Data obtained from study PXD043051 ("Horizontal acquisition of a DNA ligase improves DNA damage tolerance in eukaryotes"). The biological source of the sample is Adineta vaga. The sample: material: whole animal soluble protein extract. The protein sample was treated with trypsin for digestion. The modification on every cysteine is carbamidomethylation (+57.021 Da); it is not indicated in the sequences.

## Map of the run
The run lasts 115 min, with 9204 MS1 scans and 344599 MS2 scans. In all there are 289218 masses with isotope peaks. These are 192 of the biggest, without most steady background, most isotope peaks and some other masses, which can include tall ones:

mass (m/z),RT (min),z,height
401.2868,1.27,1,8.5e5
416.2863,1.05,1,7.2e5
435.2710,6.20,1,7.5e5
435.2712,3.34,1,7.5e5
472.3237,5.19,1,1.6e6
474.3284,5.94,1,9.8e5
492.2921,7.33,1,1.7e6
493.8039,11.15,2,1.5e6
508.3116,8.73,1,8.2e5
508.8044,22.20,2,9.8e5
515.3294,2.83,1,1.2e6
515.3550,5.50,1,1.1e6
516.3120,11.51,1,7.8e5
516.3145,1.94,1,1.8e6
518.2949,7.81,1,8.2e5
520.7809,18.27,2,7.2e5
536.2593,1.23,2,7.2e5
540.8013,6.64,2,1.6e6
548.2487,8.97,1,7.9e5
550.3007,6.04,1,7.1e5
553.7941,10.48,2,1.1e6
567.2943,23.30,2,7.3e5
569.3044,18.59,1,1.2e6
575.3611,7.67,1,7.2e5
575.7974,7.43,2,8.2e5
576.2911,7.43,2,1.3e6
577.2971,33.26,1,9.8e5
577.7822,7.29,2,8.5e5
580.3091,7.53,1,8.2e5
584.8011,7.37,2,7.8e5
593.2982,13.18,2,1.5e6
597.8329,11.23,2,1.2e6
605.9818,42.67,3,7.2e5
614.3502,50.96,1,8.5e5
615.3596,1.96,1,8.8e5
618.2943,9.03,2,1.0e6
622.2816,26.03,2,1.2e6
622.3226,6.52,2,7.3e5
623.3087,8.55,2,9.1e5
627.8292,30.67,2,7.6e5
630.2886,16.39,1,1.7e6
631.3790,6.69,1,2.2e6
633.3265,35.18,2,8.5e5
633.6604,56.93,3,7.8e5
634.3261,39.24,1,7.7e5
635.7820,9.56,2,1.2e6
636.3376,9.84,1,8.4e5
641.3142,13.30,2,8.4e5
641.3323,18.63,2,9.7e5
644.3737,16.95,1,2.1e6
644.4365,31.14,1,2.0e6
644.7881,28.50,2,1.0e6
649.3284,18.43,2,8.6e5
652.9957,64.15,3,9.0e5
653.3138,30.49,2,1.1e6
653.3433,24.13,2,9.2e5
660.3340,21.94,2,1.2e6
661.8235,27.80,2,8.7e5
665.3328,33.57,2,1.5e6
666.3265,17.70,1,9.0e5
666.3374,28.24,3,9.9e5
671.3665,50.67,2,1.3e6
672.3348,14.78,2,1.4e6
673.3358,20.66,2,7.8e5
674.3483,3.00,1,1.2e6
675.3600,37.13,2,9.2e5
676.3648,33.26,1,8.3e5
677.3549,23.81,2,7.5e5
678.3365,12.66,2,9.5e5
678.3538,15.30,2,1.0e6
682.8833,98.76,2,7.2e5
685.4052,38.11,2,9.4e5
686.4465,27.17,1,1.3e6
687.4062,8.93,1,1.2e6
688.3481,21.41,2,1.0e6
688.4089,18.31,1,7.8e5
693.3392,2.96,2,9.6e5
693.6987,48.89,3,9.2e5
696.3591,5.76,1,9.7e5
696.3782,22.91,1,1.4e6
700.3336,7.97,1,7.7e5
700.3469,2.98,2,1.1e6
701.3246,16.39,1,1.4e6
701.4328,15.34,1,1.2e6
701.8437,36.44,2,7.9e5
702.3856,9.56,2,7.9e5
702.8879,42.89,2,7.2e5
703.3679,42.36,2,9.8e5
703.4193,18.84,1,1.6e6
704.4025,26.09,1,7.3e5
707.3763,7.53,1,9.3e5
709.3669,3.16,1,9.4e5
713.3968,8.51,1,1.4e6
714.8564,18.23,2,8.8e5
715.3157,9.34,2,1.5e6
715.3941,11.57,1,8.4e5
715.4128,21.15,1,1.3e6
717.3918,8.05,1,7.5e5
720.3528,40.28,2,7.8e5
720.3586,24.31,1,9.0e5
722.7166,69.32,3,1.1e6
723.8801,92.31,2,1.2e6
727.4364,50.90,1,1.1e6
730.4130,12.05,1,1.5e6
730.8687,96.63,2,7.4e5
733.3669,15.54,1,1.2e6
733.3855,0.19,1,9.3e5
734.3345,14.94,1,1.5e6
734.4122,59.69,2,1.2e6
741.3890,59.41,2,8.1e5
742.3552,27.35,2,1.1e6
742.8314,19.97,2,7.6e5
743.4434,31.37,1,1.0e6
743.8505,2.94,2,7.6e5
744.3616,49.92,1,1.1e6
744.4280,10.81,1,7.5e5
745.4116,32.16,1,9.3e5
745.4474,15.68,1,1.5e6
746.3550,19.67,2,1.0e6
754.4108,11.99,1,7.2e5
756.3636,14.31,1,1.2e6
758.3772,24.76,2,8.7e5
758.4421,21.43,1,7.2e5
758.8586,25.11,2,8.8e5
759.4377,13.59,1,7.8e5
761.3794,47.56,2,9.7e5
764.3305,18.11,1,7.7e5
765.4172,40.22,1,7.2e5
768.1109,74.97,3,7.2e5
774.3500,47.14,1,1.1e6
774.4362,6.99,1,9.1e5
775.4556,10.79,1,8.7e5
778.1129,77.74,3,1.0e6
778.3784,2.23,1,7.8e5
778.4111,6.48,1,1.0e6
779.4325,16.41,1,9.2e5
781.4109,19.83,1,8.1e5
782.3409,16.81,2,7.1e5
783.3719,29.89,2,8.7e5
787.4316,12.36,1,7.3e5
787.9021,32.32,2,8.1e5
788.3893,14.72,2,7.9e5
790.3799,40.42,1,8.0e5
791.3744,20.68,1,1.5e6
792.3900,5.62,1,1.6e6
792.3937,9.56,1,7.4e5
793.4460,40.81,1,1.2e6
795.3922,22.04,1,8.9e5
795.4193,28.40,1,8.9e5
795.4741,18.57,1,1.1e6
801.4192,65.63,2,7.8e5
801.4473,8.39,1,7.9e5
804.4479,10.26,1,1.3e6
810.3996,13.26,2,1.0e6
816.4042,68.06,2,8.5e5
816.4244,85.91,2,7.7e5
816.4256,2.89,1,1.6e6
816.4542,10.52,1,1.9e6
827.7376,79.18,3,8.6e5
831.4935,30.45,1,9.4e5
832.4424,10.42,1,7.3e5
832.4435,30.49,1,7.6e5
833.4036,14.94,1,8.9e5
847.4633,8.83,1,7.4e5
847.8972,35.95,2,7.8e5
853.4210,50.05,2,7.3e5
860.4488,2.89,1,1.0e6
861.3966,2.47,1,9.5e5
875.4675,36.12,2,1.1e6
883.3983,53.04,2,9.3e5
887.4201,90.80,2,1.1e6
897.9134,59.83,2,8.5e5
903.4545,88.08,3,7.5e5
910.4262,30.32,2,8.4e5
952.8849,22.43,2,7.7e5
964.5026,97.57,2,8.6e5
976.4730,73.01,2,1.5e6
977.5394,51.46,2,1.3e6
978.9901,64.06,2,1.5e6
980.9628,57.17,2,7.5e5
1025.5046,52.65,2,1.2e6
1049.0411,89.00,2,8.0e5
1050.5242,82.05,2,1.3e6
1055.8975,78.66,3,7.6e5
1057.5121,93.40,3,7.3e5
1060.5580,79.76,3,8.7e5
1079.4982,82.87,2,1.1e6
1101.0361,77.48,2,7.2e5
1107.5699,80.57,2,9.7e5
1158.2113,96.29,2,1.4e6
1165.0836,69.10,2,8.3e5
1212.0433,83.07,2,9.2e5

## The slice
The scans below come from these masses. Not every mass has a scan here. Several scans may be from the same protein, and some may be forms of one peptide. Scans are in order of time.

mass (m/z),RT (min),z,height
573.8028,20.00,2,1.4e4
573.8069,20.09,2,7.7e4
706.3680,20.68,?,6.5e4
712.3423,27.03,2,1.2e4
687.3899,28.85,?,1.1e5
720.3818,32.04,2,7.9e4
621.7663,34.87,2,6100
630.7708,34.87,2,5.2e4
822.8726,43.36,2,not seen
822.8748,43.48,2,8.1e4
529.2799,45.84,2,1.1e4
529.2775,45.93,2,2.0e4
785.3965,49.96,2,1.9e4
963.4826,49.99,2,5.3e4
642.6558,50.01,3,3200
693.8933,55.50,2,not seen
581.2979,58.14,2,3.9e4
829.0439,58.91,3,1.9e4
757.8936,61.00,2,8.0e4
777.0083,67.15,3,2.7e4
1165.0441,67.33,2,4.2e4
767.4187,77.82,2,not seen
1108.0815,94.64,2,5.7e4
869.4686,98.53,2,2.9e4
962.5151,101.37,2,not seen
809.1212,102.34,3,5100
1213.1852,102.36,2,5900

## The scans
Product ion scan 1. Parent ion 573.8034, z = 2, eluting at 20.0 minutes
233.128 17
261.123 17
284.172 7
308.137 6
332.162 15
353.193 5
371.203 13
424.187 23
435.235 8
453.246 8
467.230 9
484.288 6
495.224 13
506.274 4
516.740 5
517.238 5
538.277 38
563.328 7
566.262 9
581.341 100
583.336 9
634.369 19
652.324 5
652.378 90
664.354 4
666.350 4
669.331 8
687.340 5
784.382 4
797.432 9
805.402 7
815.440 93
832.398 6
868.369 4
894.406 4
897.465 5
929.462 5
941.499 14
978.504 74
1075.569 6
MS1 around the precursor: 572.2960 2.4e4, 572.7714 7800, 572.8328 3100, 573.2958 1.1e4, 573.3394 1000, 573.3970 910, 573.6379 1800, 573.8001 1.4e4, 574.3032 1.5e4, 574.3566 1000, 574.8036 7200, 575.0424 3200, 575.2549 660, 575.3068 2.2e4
Assignment: APYYAPLSHK
Confidence: 0.99
Fragment assignments: 284.172 y2 +HK; 371.203 y3 +S; 484.288 y4 +L; 581.341 y5 +P; 652.378 y6 +A; 815.440 y7 +Y; 978.504 y8 +Y; 538.277 y9²⁺ +P; 332.162 b3 +APY; 495.224 b4 +Y; 566.262 b5 +A; 353.193 y3-H2O; 563.328 y5-H2O; 634.369 y6-H2O; 797.432 y7-H2O; 467.230 a4; 233.128 int PY-CO; 261.123 int PY; 424.187 int PYY; 435.235 int PLSH

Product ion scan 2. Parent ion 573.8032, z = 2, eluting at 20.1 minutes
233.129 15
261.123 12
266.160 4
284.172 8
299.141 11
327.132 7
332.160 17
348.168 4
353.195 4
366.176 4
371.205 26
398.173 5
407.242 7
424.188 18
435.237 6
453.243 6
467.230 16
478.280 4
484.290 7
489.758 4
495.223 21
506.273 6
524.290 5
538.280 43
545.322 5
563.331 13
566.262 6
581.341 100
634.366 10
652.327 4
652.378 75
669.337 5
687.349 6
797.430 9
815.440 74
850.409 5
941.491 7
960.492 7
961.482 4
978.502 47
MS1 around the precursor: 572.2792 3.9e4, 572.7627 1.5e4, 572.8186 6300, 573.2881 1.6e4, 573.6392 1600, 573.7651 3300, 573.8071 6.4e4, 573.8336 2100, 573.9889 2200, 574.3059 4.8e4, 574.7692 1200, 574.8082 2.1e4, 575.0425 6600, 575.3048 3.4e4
The same precursor as scan 1 and at about the same time. The peaks in common include scan 1's y2, y3, y4, y5, y6, y7, y8 and y9²⁺.
Assignment: APYYAPLSHK
Confidence: 0.99
Fragment assignments: 284.172 y2 +HK; 371.205 y3 +S; 484.290 y4 +L; 581.341 y5 +P; 652.378 y6 +A; 815.440 y7 +Y; 978.502 y8 +Y; 489.758 y8²⁺; 538.280 y9²⁺ +P; 332.160 b3 +APY; 495.223 b4 +Y; 566.262 b5 +A; 266.160 y2-H2O; 353.195 y3-H2O; 563.331 y5-H2O; 634.366 y6-H2O; 797.430 y7-H2O; 960.492 y8-H2O; 961.482 y8-NH3; 467.230 a4; 233.129 int PY-CO; 261.123 int PY; 299.141 int YY-CO; 327.132 int YY; 398.173 int YYA; 424.188 int PYY; 435.237 int PLSH

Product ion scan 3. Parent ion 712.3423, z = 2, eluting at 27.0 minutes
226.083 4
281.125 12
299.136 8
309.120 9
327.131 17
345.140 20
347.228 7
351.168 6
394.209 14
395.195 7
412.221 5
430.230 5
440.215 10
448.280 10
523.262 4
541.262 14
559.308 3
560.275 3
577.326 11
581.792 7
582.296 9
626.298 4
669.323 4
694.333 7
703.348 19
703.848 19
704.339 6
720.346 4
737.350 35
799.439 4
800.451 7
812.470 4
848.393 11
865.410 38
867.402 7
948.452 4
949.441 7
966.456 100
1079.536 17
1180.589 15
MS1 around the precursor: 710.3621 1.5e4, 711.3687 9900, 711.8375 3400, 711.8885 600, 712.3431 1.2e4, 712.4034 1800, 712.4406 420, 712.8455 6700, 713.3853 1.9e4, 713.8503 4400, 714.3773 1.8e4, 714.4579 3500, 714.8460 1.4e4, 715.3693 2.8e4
Assignment: ENTITQCETSLK
Confidence: 0.99
Fragment assignments: 347.228 y3 +SLK; 448.280 y4 +T; 577.326 y5 +E; 737.350 y6 +C; 865.410 y7 +Q; 966.456 y8 +T; 1079.536 y9 +I; 1180.589 y10 +T; 345.140 b3 +ENT; 559.308 y5-H2O; 948.452 y8-H2O; 581.792 y10-H2O²⁺; 226.083 b2-H2O; 327.131 b3-H2O; 440.215 b4-H2O; 541.262 b5-H2O; 669.323 b6-H2O; 430.230 int NTIT; 582.296 y10-H2O²⁺ 13C

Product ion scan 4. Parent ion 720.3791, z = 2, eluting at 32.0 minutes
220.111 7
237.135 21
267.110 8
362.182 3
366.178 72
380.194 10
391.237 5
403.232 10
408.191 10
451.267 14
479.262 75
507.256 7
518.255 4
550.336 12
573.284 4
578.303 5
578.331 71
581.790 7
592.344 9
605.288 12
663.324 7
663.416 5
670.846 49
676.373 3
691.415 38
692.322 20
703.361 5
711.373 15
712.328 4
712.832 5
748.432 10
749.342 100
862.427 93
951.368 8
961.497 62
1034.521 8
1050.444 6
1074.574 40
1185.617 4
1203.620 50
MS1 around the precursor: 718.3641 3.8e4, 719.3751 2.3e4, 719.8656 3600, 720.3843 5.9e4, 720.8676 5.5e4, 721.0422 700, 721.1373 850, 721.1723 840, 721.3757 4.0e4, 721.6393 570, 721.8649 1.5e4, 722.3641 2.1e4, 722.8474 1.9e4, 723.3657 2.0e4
Assignment: VHELVIGSSDVER
Confidence: 0.99
Fragment assignments: 403.232 y3 +VER; 518.255 y4 +D; 605.288 y5 +S; 692.322 y6 +S; 749.342 y7 +G; 862.427 y8 +I; 961.497 y9 +V; 1074.574 y10 +L; 1203.620 y11 +E; 670.846 y12²⁺ +H; 237.135 b2 +VH; 366.178 b3 +E; 479.262 b4 +L; 578.331 b5 +V; 691.415 b6 +I; 748.432 b7 +G; 1185.617 y11-H2O; 451.267 a4; 550.336 a5; 663.416 a6; 711.373 precursor-H2O²⁺; 267.110 int HE; 362.182 int HEL-H2O; 380.194 int HEL
Looks chimeric with: DYQDDKADVIMK (2+), giving 391.237 y3; 676.373 y6; 951.368 b8; 1034.521 y9; 1050.444 b9

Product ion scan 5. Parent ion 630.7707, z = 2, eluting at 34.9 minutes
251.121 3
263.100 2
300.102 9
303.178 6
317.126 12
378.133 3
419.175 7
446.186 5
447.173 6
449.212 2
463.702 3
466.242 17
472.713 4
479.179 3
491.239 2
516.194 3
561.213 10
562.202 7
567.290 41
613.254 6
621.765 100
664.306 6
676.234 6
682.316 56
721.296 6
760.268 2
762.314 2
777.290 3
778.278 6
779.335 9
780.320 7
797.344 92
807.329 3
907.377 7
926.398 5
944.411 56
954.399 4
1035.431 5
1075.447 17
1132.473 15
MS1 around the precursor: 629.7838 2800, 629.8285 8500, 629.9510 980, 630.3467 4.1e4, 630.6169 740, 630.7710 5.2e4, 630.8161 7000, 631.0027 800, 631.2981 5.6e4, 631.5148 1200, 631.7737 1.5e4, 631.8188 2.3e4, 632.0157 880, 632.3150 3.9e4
Assignment: QGMFDDTYQR
Confidence: 0.99
Fragment assignments: 303.178 y2 +QR; 466.242 y3 +Y; 567.290 y4 +T; 682.316 y5 +D; 797.344 y6 +D; 944.411 y7 +F; 472.713 y7²⁺; 1075.447 y8 +M; 1132.473 y9 +G; 317.126 b3 +QGM; 449.212 y3-NH3; 664.306 y5-H2O; 779.335 y6-H2O; 780.320 y6-NH3; 926.398 y7-H2O; 463.702 y7-H2O²⁺; 300.102 b3-NH3; 446.186 b4-H2O; 447.173 b4-NH3; 561.213 b5-H2O; 562.202 b5-NH3; 676.234 b6-H2O; 777.290 b7-H2O; 778.278 b7-NH3; 621.765 precursor-H2O²⁺; 378.133 int FDD; 479.179 int FDDT

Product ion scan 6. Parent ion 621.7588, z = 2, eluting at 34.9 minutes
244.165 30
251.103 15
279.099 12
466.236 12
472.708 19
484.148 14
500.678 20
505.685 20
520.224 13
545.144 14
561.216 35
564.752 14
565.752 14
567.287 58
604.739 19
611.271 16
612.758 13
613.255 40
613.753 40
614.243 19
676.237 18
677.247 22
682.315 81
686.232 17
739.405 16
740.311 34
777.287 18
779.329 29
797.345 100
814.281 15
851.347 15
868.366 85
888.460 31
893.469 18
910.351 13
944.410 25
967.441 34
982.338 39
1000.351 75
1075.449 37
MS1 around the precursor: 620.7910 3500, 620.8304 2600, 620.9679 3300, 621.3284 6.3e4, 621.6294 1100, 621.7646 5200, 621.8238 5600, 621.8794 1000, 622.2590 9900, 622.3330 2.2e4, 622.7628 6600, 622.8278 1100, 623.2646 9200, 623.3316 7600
Assignment: no reliable match

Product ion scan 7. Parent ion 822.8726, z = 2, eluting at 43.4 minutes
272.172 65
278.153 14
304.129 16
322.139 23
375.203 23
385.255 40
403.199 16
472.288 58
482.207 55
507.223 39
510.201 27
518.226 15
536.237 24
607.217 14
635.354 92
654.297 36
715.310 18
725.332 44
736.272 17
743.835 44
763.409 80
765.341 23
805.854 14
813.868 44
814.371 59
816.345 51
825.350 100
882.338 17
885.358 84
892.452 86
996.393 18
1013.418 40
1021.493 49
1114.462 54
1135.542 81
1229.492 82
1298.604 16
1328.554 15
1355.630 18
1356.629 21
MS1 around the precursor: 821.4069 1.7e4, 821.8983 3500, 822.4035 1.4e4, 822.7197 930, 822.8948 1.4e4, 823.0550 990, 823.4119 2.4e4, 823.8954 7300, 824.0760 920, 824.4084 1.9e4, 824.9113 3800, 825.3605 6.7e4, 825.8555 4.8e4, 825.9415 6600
Assignment: TGMGYNEEQYSLPR
Confidence: 0.99
Fragment assignments: 272.172 y2 +PR; 385.255 y3 +L; 472.288 y4 +S; 635.354 y5 +Y; 763.409 y6 +Q; 892.452 y7 +E; 1021.493 y8 +E; 1135.542 y9 +N; 1298.604 y10 +Y; 1355.630 y11 +G; 743.835 y12²⁺ +M; 510.201 b5; 882.338 b8 +NEE; 607.217 b6-NH3; 482.207 a5; 813.868 precursor-H2O²⁺; 814.371 precursor-H2O²⁺ 13C; 1356.629 y11 13C

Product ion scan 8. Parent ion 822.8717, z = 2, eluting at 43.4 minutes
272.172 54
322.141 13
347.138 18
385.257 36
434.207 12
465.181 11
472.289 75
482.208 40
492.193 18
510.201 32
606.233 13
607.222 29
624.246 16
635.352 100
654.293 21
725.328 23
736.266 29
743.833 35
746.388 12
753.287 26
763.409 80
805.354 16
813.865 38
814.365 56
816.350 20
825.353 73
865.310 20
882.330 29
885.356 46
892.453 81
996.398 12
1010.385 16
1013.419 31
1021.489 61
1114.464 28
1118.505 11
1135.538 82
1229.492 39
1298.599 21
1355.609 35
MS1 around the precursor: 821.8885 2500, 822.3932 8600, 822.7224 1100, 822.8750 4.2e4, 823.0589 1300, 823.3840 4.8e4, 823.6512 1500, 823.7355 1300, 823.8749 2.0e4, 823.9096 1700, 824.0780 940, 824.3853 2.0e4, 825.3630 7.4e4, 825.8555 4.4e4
Same precursor as scan 7 and at about the same time. Shared peaks include scan 7's y4, y5, y6, y7, y8, y9, y10 and y12²⁺.
Assignment: TGMGYNEEQYSLPR
Confidence: 0.99
Fragment assignments: 272.172 y2 +PR; 385.257 y3 +L; 472.289 y4 +S; 635.352 y5 +Y; 763.409 y6 +Q; 892.453 y7 +E; 1021.489 y8 +E; 1135.538 y9 +N; 1298.599 y10 +Y; 743.833 y12²⁺ +MG; 347.138 b4; 510.201 b5 +Y; 624.246 b6 +N; 753.287 b7 +E; 882.330 b8 +E; 1010.385 b9 +Q; 746.388 y6-NH3; 1118.505 y9-NH3; 492.193 b5-H2O; 606.233 b6-H2O; 607.222 b6-NH3; 736.266 b7-NH3; 865.310 b8-NH3; 482.208 a5; 813.865 precursor-H2O²⁺; 814.365 precursor-H2O²⁺ 13C

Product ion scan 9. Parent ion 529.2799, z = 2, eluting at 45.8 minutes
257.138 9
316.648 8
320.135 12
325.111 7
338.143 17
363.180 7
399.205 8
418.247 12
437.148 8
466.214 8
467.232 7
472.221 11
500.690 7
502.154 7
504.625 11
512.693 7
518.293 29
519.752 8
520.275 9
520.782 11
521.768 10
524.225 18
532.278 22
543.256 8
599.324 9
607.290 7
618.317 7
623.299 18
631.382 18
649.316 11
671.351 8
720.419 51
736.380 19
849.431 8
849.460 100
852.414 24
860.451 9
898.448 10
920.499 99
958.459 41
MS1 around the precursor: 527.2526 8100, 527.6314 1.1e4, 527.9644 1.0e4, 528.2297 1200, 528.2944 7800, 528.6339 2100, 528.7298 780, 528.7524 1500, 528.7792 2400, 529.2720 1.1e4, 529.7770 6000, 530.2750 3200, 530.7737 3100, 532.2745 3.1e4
Assignment: HAEWVLFR
Confidence: 0.99
Fragment assignments: 720.419 y5; 849.460 y6 +E; 920.499 y7 +A; 338.143 b3 +HAE; 524.225 b4 +W; 623.299 b5 +V; 736.380 b6 +L; 418.247 y3-NH3; 320.135 b3-H2O; 520.275 precursor-H2O²⁺

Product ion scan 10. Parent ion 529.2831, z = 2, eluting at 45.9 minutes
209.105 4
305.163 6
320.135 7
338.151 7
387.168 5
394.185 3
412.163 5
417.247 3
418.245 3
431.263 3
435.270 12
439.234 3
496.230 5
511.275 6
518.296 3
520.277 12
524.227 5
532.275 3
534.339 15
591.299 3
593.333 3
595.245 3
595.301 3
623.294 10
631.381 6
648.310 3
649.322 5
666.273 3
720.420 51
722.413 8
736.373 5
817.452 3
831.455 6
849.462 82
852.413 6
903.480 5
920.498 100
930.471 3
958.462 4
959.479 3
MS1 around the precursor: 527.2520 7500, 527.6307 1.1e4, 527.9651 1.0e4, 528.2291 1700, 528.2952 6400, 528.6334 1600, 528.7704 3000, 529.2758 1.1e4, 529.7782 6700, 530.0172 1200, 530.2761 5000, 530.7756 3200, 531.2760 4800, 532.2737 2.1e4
The same precursor as scan 9 and at about the same time. Recurring here: scan 9's b3, b4, b5, b6, y5, y6 and y7.
Assignment: HAEWVLFR
Confidence: 0.99
Fragment assignments: 435.270 y3 +LFR; 534.339 y4 +V; 720.420 y5 +W; 849.462 y6 +E; 920.498 y7 +A; 209.105 b2 +HA; 338.151 b3 +E; 524.227 b4 +W; 623.294 b5 +V; 736.373 b6 +L; 305.163 y2-NH3; 418.245 y3-NH3; 831.455 y6-H2O; 903.480 y7-NH3; 320.135 b3-H2O; 496.230 a4; 595.301 a5; 520.277 precursor-H2O²⁺; 387.168 int AEW

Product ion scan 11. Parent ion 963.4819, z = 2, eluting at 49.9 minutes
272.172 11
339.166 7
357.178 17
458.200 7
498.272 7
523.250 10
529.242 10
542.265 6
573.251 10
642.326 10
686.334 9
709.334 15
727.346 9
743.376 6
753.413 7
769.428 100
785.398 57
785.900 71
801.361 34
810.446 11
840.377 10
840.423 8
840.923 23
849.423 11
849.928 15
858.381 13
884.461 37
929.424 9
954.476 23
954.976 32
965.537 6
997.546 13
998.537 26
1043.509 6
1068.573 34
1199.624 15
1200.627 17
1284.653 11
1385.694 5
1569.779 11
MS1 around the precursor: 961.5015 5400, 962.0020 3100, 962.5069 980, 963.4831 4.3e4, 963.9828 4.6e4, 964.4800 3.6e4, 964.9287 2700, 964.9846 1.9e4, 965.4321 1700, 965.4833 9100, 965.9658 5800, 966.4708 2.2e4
Assignment: EVQPSWMAIDPNTGKPR
Confidence: 0.99
Fragment assignments: 272.172 y2 +PR; 769.428 y7; 884.461 y8 +D; 997.546 y9 +I; 1068.573 y10 +A; 1199.624 y11 +M; 1385.694 y12 +W; 1569.779 y14 +PS; 785.398 y14²⁺; 849.423 y15²⁺ +Q; 357.178 b3 +EVQ; 727.346 b6 +PSW; 858.381 b7 +M; 929.424 b8 +A; 840.423 y15-H2O²⁺; 840.923 y15-NH3²⁺; 339.166 b3-H2O; 523.250 b5-H2O; 709.334 b6-H2O; 840.377 b7-H2O; 954.476 precursor-H2O²⁺; 954.976 precursor-NH3²⁺; 573.251 int PSWMA; 686.334 int PSWMAI; 785.900 y14²⁺ 13C; 849.928 y15²⁺ 13C; 1200.627 y11 13C

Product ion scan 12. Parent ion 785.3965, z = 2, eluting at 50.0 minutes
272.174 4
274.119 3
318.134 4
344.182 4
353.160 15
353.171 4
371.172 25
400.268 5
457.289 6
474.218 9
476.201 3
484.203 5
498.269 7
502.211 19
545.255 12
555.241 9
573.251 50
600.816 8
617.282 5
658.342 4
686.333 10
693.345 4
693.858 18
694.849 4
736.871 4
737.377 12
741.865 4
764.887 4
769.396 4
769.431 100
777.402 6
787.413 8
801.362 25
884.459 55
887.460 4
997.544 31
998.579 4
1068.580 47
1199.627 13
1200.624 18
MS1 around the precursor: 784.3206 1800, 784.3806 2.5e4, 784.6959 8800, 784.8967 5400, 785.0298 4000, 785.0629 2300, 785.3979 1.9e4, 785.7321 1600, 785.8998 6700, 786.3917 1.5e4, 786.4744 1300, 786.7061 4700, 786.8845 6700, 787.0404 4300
Relative to scan 11, the neutral mass is about 356.17 Da lighter. The peaks in common include scan 11's y2, y7, y8, y9, y10 and y11. Shifted by that mass: scan 11's b6 to 371.172 (b3 here), b7 to 502.211 (b4 here), b8 to 573.251 (b5 here).
Assignment: PSWMAIDPNTGKPR
Confidence: 0.99
Fragment assignments: 272.174 y2 +PR; 400.268 y3 +K; 457.289 y4 +G; 769.431 y7 +PNT; 884.459 y8 +D; 997.544 y9 +I; 1068.580 y10 +A; 1199.627 y11 +M; 736.871 y13²⁺ +SW; 371.172 b3 +PSW; 502.211 b4 +M; 573.251 b5 +A; 686.333 b6 +I; 801.362 b7 +D; 353.160 b3-H2O; 484.203 b4-H2O; 555.241 b5-H2O; 474.218 a4; 545.255 a5; 658.342 a6; 274.119 int SW; 498.269 int PNTGK; 1200.624 y11 13C

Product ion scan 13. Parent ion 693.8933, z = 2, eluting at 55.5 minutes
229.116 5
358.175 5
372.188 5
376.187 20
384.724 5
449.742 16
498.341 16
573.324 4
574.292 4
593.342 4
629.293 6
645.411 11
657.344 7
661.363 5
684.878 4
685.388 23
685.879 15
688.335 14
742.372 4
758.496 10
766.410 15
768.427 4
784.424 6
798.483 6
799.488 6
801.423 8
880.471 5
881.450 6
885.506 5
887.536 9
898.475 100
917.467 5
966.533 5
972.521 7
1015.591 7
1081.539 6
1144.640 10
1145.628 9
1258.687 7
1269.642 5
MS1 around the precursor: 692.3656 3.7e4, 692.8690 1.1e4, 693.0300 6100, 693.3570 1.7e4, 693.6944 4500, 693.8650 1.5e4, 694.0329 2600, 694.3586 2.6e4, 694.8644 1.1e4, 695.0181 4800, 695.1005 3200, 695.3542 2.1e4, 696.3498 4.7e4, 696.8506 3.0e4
Assignment: KNEQELFPLLR
Confidence: 0.99
Fragment assignments: 498.341 y4; 645.411 y5 +F; 758.496 y6 +L; 887.536 y7 +E; 1015.591 y8 +Q; 1144.640 y9 +E; 1258.687 y10 +N; 372.188 b3 +KNE; 629.293 b5 +QE; 742.372 b6 +L; 685.388 precursor-NH3²⁺

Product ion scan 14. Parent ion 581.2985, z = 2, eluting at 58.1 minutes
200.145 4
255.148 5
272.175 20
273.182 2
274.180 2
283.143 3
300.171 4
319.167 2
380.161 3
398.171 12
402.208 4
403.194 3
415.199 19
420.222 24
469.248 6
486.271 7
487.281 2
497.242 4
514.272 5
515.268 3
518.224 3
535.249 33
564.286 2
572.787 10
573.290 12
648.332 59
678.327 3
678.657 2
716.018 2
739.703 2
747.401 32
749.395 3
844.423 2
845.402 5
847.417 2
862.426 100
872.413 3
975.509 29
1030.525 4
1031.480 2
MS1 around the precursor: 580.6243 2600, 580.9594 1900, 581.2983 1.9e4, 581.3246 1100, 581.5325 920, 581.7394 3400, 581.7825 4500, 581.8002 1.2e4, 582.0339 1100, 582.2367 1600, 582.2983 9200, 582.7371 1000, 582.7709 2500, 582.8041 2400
Assignment: WIDVIDTSGR
Confidence: 0.99
Fragment assignments: 420.222 y4; 535.249 y5 +D; 648.332 y6 +I; 747.401 y7 +V; 862.426 y8 +D; 975.509 y9 +I; 300.171 b2 +WI; 415.199 b3 +D; 514.272 b4 +V; 402.208 y4-H2O; 403.194 y4-NH3; 518.224 y5-NH3; 844.423 y8-H2O; 845.402 y8-NH3; 272.175 a2; 486.271 a4; 572.787 precursor-NH3²⁺; 573.290 precursor-NH3²⁺ 13C

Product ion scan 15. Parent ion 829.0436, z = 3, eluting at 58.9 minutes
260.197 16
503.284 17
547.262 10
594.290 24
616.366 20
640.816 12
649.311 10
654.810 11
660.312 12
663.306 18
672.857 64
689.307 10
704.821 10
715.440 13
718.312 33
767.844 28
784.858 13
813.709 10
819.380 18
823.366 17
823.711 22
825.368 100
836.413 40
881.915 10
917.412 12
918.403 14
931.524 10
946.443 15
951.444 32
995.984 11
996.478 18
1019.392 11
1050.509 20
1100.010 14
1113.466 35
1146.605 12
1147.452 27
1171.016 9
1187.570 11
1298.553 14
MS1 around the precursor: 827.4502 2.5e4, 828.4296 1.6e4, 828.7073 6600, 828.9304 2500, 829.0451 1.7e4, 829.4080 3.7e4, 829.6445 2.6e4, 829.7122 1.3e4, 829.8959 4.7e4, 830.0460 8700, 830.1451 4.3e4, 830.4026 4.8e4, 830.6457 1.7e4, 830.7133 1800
Assignment: RADMQSIDSYMHVDPYSNDIK
Confidence: 0.90
Fragment assignments: 260.197 y2 +IK; 836.413 y7; 951.444 y8 +D; 1050.509 y9 +V; 1187.570 y10 +H; 594.290 y10²⁺; 784.858 y13²⁺ +SYM; 689.307 b6; 917.412 b8 +ID; 1298.553 b11 +SYM; 718.312 b12²⁺ +H; 767.844 b13²⁺ +V; 825.368 b14²⁺ +D; 1113.466 b19²⁺; 819.380 y7-NH3; 823.366 precursor-NH3³⁺

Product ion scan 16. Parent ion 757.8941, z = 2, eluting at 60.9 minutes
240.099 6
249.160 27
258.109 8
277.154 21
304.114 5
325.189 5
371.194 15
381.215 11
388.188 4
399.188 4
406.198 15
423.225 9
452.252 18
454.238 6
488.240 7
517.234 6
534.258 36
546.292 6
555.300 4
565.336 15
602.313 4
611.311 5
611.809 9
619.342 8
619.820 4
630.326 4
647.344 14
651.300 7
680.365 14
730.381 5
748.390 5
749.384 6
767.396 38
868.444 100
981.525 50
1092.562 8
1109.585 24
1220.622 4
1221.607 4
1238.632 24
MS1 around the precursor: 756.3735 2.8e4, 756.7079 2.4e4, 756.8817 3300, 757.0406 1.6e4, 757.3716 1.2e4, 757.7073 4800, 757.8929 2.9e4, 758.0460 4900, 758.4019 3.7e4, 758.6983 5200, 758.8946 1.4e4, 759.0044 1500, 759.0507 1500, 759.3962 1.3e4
Assignment: YIEQITSDIAYAK
Confidence: 0.99
Fragment assignments: 381.215 y3 +YAK; 452.252 y4 +A; 565.336 y5 +I; 680.365 y6 +D; 767.396 y7 +S; 868.444 y8 +T; 981.525 y9 +I; 1109.585 y10 +Q; 555.300 y10²⁺; 1238.632 y11 +E; 619.820 y11²⁺; 277.154 b2 +YI; 406.198 b3 +E; 534.258 b4 +Q; 647.344 b5 +I; 748.390 b6 +T; 1092.562 y10-NH3; 546.292 y10-H2O²⁺; 1220.622 y11-H2O; 1221.607 y11-NH3; 611.311 y11-NH3²⁺; 388.188 b3-H2O; 517.234 b4-NH3; 730.381 b6-H2O; 249.160 a2; 749.384 precursor-NH3²⁺; 240.099 int EQ-H2O; 258.109 int EQ; 304.114 int TSD; 371.194 int IEQ

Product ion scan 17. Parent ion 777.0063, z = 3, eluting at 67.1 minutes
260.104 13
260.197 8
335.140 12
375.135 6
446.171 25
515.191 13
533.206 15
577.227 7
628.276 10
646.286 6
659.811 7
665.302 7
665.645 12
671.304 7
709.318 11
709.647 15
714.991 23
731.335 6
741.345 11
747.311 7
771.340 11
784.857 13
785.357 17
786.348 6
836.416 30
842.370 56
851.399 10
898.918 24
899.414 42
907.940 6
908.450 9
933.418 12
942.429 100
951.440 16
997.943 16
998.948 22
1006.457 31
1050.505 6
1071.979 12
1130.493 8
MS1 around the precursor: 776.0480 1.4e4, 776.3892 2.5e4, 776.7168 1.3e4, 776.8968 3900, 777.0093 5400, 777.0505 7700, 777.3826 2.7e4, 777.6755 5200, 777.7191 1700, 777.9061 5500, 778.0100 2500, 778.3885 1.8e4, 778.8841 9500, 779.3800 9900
Against scan 15, this peptide measures about 156.11 Da lighter. Shared peaks include that scan's y2, y7, y8, y9 and y13²⁺. Shifted by that mass, divided by the ion's charge: that scan's b6 to 533.206 (b5 here), b14²⁺ to 747.311 (b13²⁺ here).
Assignment: ADMQSIDSYMHVDPYSNDIK
Confidence: 0.99
Fragment assignments: 260.197 y2 +IK; 836.416 y7; 951.440 y8 +D; 1050.505 y9 +V; 659.811 y11²⁺ +MH; 741.345 y12²⁺ +Y; 784.857 y13²⁺ +S; 842.370 y14²⁺ +D; 898.918 y15²⁺ +I; 942.429 y16²⁺ +S; 1006.457 y17²⁺ +Q; 671.304 y17³⁺; 1071.979 y18²⁺ +M; 714.991 y18³⁺; 446.171 b4; 533.206 b5 +S; 646.286 b6 +I; 747.311 b13²⁺; 997.943 y17-NH3²⁺; 515.191 b5-H2O; 628.276 b6-H2O; 771.340 precursor-NH3³⁺; 375.135 int DMQ; 577.227 int PYSND; 785.357 y13²⁺ 13C; 899.414 y15²⁺ 13C

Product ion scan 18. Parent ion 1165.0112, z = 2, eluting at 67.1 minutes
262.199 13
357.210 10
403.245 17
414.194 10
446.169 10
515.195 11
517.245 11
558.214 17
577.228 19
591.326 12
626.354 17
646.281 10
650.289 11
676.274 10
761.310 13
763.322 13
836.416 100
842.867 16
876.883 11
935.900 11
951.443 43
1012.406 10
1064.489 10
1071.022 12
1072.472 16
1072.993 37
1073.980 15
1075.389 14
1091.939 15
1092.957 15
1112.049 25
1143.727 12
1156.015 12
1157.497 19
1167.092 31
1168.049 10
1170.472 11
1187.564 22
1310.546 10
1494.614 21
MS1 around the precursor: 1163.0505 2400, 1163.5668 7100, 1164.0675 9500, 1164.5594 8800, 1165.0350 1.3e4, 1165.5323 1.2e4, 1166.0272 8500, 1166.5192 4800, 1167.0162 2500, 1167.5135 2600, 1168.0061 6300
Same neutral mass as scan 17, at another charge and at about the same time. The peaks in common include scan 17's b4, b6, y7 and y8.
Assignment: ADMQSIDSYMHVDPYSNDIK
Confidence: 0.90
Fragment assignments: 836.416 y7; 951.443 y8 +D; 1187.564 y10 +HV; 446.169 b4; 646.281 b6 +SI; 761.310 b7 +D; 1091.939 b19²⁺; 357.210 y3-H2O; 515.195 b5-H2O; 1156.015 precursor-H2O²⁺

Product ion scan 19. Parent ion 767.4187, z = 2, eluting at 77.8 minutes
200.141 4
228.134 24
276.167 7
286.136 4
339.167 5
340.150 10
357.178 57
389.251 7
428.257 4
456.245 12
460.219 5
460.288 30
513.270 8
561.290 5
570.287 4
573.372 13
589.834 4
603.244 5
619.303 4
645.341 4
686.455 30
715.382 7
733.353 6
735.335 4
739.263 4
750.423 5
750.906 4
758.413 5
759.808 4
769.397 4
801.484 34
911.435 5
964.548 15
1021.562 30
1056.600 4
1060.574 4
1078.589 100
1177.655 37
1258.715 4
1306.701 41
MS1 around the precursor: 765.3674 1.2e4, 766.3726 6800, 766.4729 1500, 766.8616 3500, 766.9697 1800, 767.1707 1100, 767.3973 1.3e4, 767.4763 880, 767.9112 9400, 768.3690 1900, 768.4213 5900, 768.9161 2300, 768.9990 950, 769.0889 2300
Assignment: NIEVGGYDLIALTR
Confidence: 0.99
Fragment assignments: 276.167 y2 +TR; 389.251 y3 +L; 460.288 y4 +A; 573.372 y5 +I; 686.455 y6 +L; 801.484 y7 +D; 964.548 y8 +Y; 1021.562 y9 +G; 1078.589 y10 +G; 1177.655 y11 +V; 1306.701 y12 +E; 228.134 b2 +NI; 357.178 b3 +E; 456.245 b4 +V; 513.270 b5 +G; 570.287 b6 +G; 733.353 b7 +Y; 1060.574 y10-H2O; 645.341 y12-NH3²⁺; 339.167 b3-H2O; 340.150 b3-NH3; 200.141 a2; 758.413 precursor-H2O²⁺

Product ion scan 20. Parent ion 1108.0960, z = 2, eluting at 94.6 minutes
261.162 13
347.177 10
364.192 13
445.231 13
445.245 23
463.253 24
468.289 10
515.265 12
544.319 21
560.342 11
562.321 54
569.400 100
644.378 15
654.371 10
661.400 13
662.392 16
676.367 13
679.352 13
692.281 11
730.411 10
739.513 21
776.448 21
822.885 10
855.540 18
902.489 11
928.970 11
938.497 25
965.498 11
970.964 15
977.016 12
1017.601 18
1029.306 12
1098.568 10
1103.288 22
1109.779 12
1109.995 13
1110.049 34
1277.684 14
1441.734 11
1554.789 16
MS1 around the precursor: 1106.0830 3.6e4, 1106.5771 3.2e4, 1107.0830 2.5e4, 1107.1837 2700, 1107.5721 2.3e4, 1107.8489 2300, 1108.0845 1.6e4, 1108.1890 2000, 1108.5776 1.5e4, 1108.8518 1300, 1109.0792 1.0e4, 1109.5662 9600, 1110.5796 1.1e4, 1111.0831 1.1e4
Assignment: YVTVVVNYEMYDGIPLLVK
Confidence: 0.99
Fragment assignments: 569.400 y5; 739.513 y7 +GI; 1017.601 y9 +YD; 1277.684 y11 +EM; 1554.789 y13 +NY; 977.016 y17²⁺; 364.192 b3 +YVT; 463.253 b4 +V; 562.321 b5 +V; 661.400 b6 +V; 938.497 b8 +NY; 445.245 b4-H2O; 544.319 b5-H2O

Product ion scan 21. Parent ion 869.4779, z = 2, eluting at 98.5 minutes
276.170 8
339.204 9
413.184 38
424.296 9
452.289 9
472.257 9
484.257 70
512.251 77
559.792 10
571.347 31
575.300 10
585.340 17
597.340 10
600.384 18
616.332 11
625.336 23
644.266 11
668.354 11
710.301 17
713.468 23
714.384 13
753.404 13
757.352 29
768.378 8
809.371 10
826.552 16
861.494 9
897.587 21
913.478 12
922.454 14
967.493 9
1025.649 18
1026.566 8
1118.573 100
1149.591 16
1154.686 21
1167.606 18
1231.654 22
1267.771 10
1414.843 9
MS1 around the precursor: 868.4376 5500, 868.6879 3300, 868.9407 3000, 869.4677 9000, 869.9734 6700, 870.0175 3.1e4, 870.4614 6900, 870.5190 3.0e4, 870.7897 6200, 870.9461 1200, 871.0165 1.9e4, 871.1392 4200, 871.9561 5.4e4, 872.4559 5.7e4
Assignment: DYHIDLPISLPALGIT
Confidence: 0.90
Fragment assignments: 571.347 y6; 644.266 b5; 757.352 b6 +L; 967.493 b8 +PI; 1167.606 b10 +SL; 668.354 b12²⁺ +PA; 753.404 b14²⁺ +LG; 1149.591 b10-H2O; 575.300 b10-H2O²⁺; 339.204 int PALG; 452.289 int PALGI

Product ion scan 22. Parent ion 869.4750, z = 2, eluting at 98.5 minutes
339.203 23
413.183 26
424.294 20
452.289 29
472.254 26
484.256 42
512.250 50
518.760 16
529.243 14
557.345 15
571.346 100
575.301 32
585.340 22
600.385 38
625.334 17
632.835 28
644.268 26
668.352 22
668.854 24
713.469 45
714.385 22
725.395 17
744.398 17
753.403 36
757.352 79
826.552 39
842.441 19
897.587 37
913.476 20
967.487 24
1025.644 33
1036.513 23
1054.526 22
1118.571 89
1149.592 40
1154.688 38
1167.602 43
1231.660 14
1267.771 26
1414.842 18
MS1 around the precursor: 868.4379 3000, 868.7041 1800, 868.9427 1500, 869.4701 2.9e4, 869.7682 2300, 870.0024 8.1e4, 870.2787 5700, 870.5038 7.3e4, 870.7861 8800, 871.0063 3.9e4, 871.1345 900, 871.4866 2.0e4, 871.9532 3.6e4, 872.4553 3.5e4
Same precursor as scan 21 and at about the same time. The peaks in common include scan 21's b5, b6, b8, b10, b12²⁺, b14²⁺ and y6.
Assignment: DYHIDLPISLPALGIT
Confidence: 0.99
Fragment assignments: 571.346 y6; 529.243 b4; 644.268 b5 +D; 757.352 b6 +L; 967.487 b8 +PI; 484.256 b8²⁺; 1054.526 b9 +S; 1167.602 b10 +L; 632.835 b11²⁺ +P; 668.352 b12²⁺ +A; 753.403 b14²⁺ +LG; 1036.513 b9-H2O; 518.760 b9-H2O²⁺; 1149.592 b10-H2O; 575.301 b10-H2O²⁺; 744.398 b14-H2O²⁺; 339.203 int PALG; 452.289 int PALGI; 668.854 b12²⁺ 13C

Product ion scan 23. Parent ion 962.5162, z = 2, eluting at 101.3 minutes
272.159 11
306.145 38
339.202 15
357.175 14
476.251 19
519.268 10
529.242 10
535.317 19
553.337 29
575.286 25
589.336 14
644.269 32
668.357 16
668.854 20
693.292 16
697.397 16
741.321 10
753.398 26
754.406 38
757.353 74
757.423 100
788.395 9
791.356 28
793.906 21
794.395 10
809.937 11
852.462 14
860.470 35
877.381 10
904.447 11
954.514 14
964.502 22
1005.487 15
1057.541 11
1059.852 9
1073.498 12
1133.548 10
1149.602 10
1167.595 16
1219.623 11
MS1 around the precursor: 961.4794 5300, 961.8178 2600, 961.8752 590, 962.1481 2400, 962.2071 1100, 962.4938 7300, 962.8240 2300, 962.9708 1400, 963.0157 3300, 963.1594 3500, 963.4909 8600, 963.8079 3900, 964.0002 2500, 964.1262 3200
Compared with scan 21, the neutral mass is about 186.08 Da heavier. Recurring here: that scan's b5, b6, b10, b12²⁺ and b14²⁺. Moved by the same mass: that scan's y6 to 757.423 (y7 here).
Assignment: DYHIDLPISLPALGITW
Confidence: 0.99
Fragment assignments: 306.145 y2 +TW; 476.251 y4 +GI; 589.336 y5 +L; 757.423 y7 +PA; 529.242 b4; 644.269 b5 +D; 757.353 b6 +L; 1167.595 b10; 668.357 b12²⁺ +PA; 753.398 b14²⁺ +LG; 860.470 b16²⁺ +IT; 1149.602 b10-H2O; 272.159 int GIT; 339.202 int PALG; 553.337 int PALGIT; 668.854 b12²⁺ 13C

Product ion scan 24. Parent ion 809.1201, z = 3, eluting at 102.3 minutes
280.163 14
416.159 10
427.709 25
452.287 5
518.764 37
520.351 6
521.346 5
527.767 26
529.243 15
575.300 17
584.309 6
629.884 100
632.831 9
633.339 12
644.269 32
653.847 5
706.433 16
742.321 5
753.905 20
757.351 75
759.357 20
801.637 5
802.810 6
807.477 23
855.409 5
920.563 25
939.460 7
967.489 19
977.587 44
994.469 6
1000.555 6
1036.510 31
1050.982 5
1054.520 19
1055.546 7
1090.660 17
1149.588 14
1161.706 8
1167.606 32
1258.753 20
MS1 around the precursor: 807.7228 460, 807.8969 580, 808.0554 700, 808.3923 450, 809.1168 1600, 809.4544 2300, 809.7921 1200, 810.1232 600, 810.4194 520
Relative to scan 23, this peptide measures about 501.32 Da heavier. The peaks in common include scan 23's b4, b5, b6 and b10. Moved by the same mass: scan 23's y2 to 807.477 (y6 here), y4 to 977.587 (y8 here), y5 to 1090.660 (y9 here), y7 to 1258.753 (y11 here).
Assignment: DYHIDLPISLPALGITWFLIK
Confidence: 0.99
Fragment assignments: 520.351 y4; 706.433 y5 +W; 807.477 y6 +T; 920.563 y7 +I; 977.587 y8 +G; 1090.660 y9 +L; 1161.706 y10 +A; 1258.753 y11 +P; 629.884 y11²⁺; 416.159 b3 +DYH; 529.243 b4 +I; 644.269 b5 +D; 757.351 b6 +L; 427.709 b7²⁺ +P; 967.489 b8 +I; 1054.520 b9 +S; 527.767 b9²⁺; 1167.606 b10 +L; 584.309 b10²⁺; 632.831 b11²⁺ +P; 1036.510 b9-H2O; 518.764 b9-H2O²⁺; 1149.588 b10-H2O; 575.300 b10-H2O²⁺; 452.287 int PALGI

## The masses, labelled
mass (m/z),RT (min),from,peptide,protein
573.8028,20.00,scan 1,APYYAPLSHK,a variant or close relative of Uncharacterized protein (A0A815BH64)
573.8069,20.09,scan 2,APYYAPLSHK,a variant or close relative of Uncharacterized protein (A0A815BH64)
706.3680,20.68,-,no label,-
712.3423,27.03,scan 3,ENTITQCETSLK,NADP-dependent oxidoreductase domain-containing protein (A0A814F255)
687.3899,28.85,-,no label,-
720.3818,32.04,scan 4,VHELVIGSSDVER,Uncharacterized protein (A0A815BH64)
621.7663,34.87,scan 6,no label,-
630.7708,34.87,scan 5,QGMFDDTYQR,a variant or close relative of Uncharacterized protein (A0A815BH64)
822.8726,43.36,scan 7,TGMGYNEEQYSLPR,Uncharacterized protein (A0A815BH64)
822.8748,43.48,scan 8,TGMGYNEEQYSLPR,Uncharacterized protein (A0A815BH64)
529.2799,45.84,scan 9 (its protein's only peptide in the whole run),HAEWVLFR,Uncharacterized protein (A0A813UAD2) (rests on one peptide)
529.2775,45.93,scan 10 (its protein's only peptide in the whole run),HAEWVLFR,Uncharacterized protein (A0A813UAD2) (rests on one peptide)
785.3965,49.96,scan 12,PSWMAIDPNTGKPR,Uncharacterized protein (A0A815BH64)
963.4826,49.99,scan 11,EVQPSWMAIDPNTGKPR,Uncharacterized protein (A0A815BH64)
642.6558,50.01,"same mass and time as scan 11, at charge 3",EVQPSWMAIDPNTGKPR,Uncharacterized protein (A0A815BH64)
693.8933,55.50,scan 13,KNEQELFPLLR,NADP-dependent oxidoreductase domain-containing protein (A0A814F255)
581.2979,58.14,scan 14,WIDVIDTSGR,Uncharacterized protein (A0A815BH64)
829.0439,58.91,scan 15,RADMQSIDSYMHVDPYSNDIK,Uncharacterized protein (A0A815BH64)
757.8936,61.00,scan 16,YIEQITSDIAYAK,Uncharacterized protein (A0A815BH64)
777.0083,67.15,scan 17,ADMQSIDSYMHVDPYSNDIK,Uncharacterized protein (A0A815BH64)
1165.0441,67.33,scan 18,ADMQSIDSYMHVDPYSNDIK,Uncharacterized protein (A0A815BH64)
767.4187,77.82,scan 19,NIEVGGYDLIALTR,Uncharacterized protein (A0A815BH64)
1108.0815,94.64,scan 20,YVTVVVNYEMYDGIPLLVK,a variant or close relative of Uncharacterized protein (A0A815BH64)
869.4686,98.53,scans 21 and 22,DYHIDLPISLPALGIT,Uncharacterized protein (A0A815BH64)
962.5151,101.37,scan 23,DYHIDLPISLPALGITW,Uncharacterized protein (A0A815BH64)
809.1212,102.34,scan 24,DYHIDLPISLPALGITWFLIK,Uncharacterized protein (A0A815BH64)
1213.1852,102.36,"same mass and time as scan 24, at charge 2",DYHIDLPISLPALGITWFLIK,Uncharacterized protein (A0A815BH64)

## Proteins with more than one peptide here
- Scans 1, 2, 4, 5, 7, 8, 11, 12, 14, 15, 16, 17, 18, 19, 20, 21, 22, 23 and 24: 15 peptides of Uncharacterized protein (XAT740_LOCUS27222, A0A815BH64, Adineta ricciae) or of its close relatives.
- Scans 3 and 13: 2 peptides of NADP-dependent oxidoreductase domain-containing protein (EDS130_LOCUS32872, A0A814F255, Adineta ricciae). These scans cover residues 83-94 and 172-182 of its 318 residues.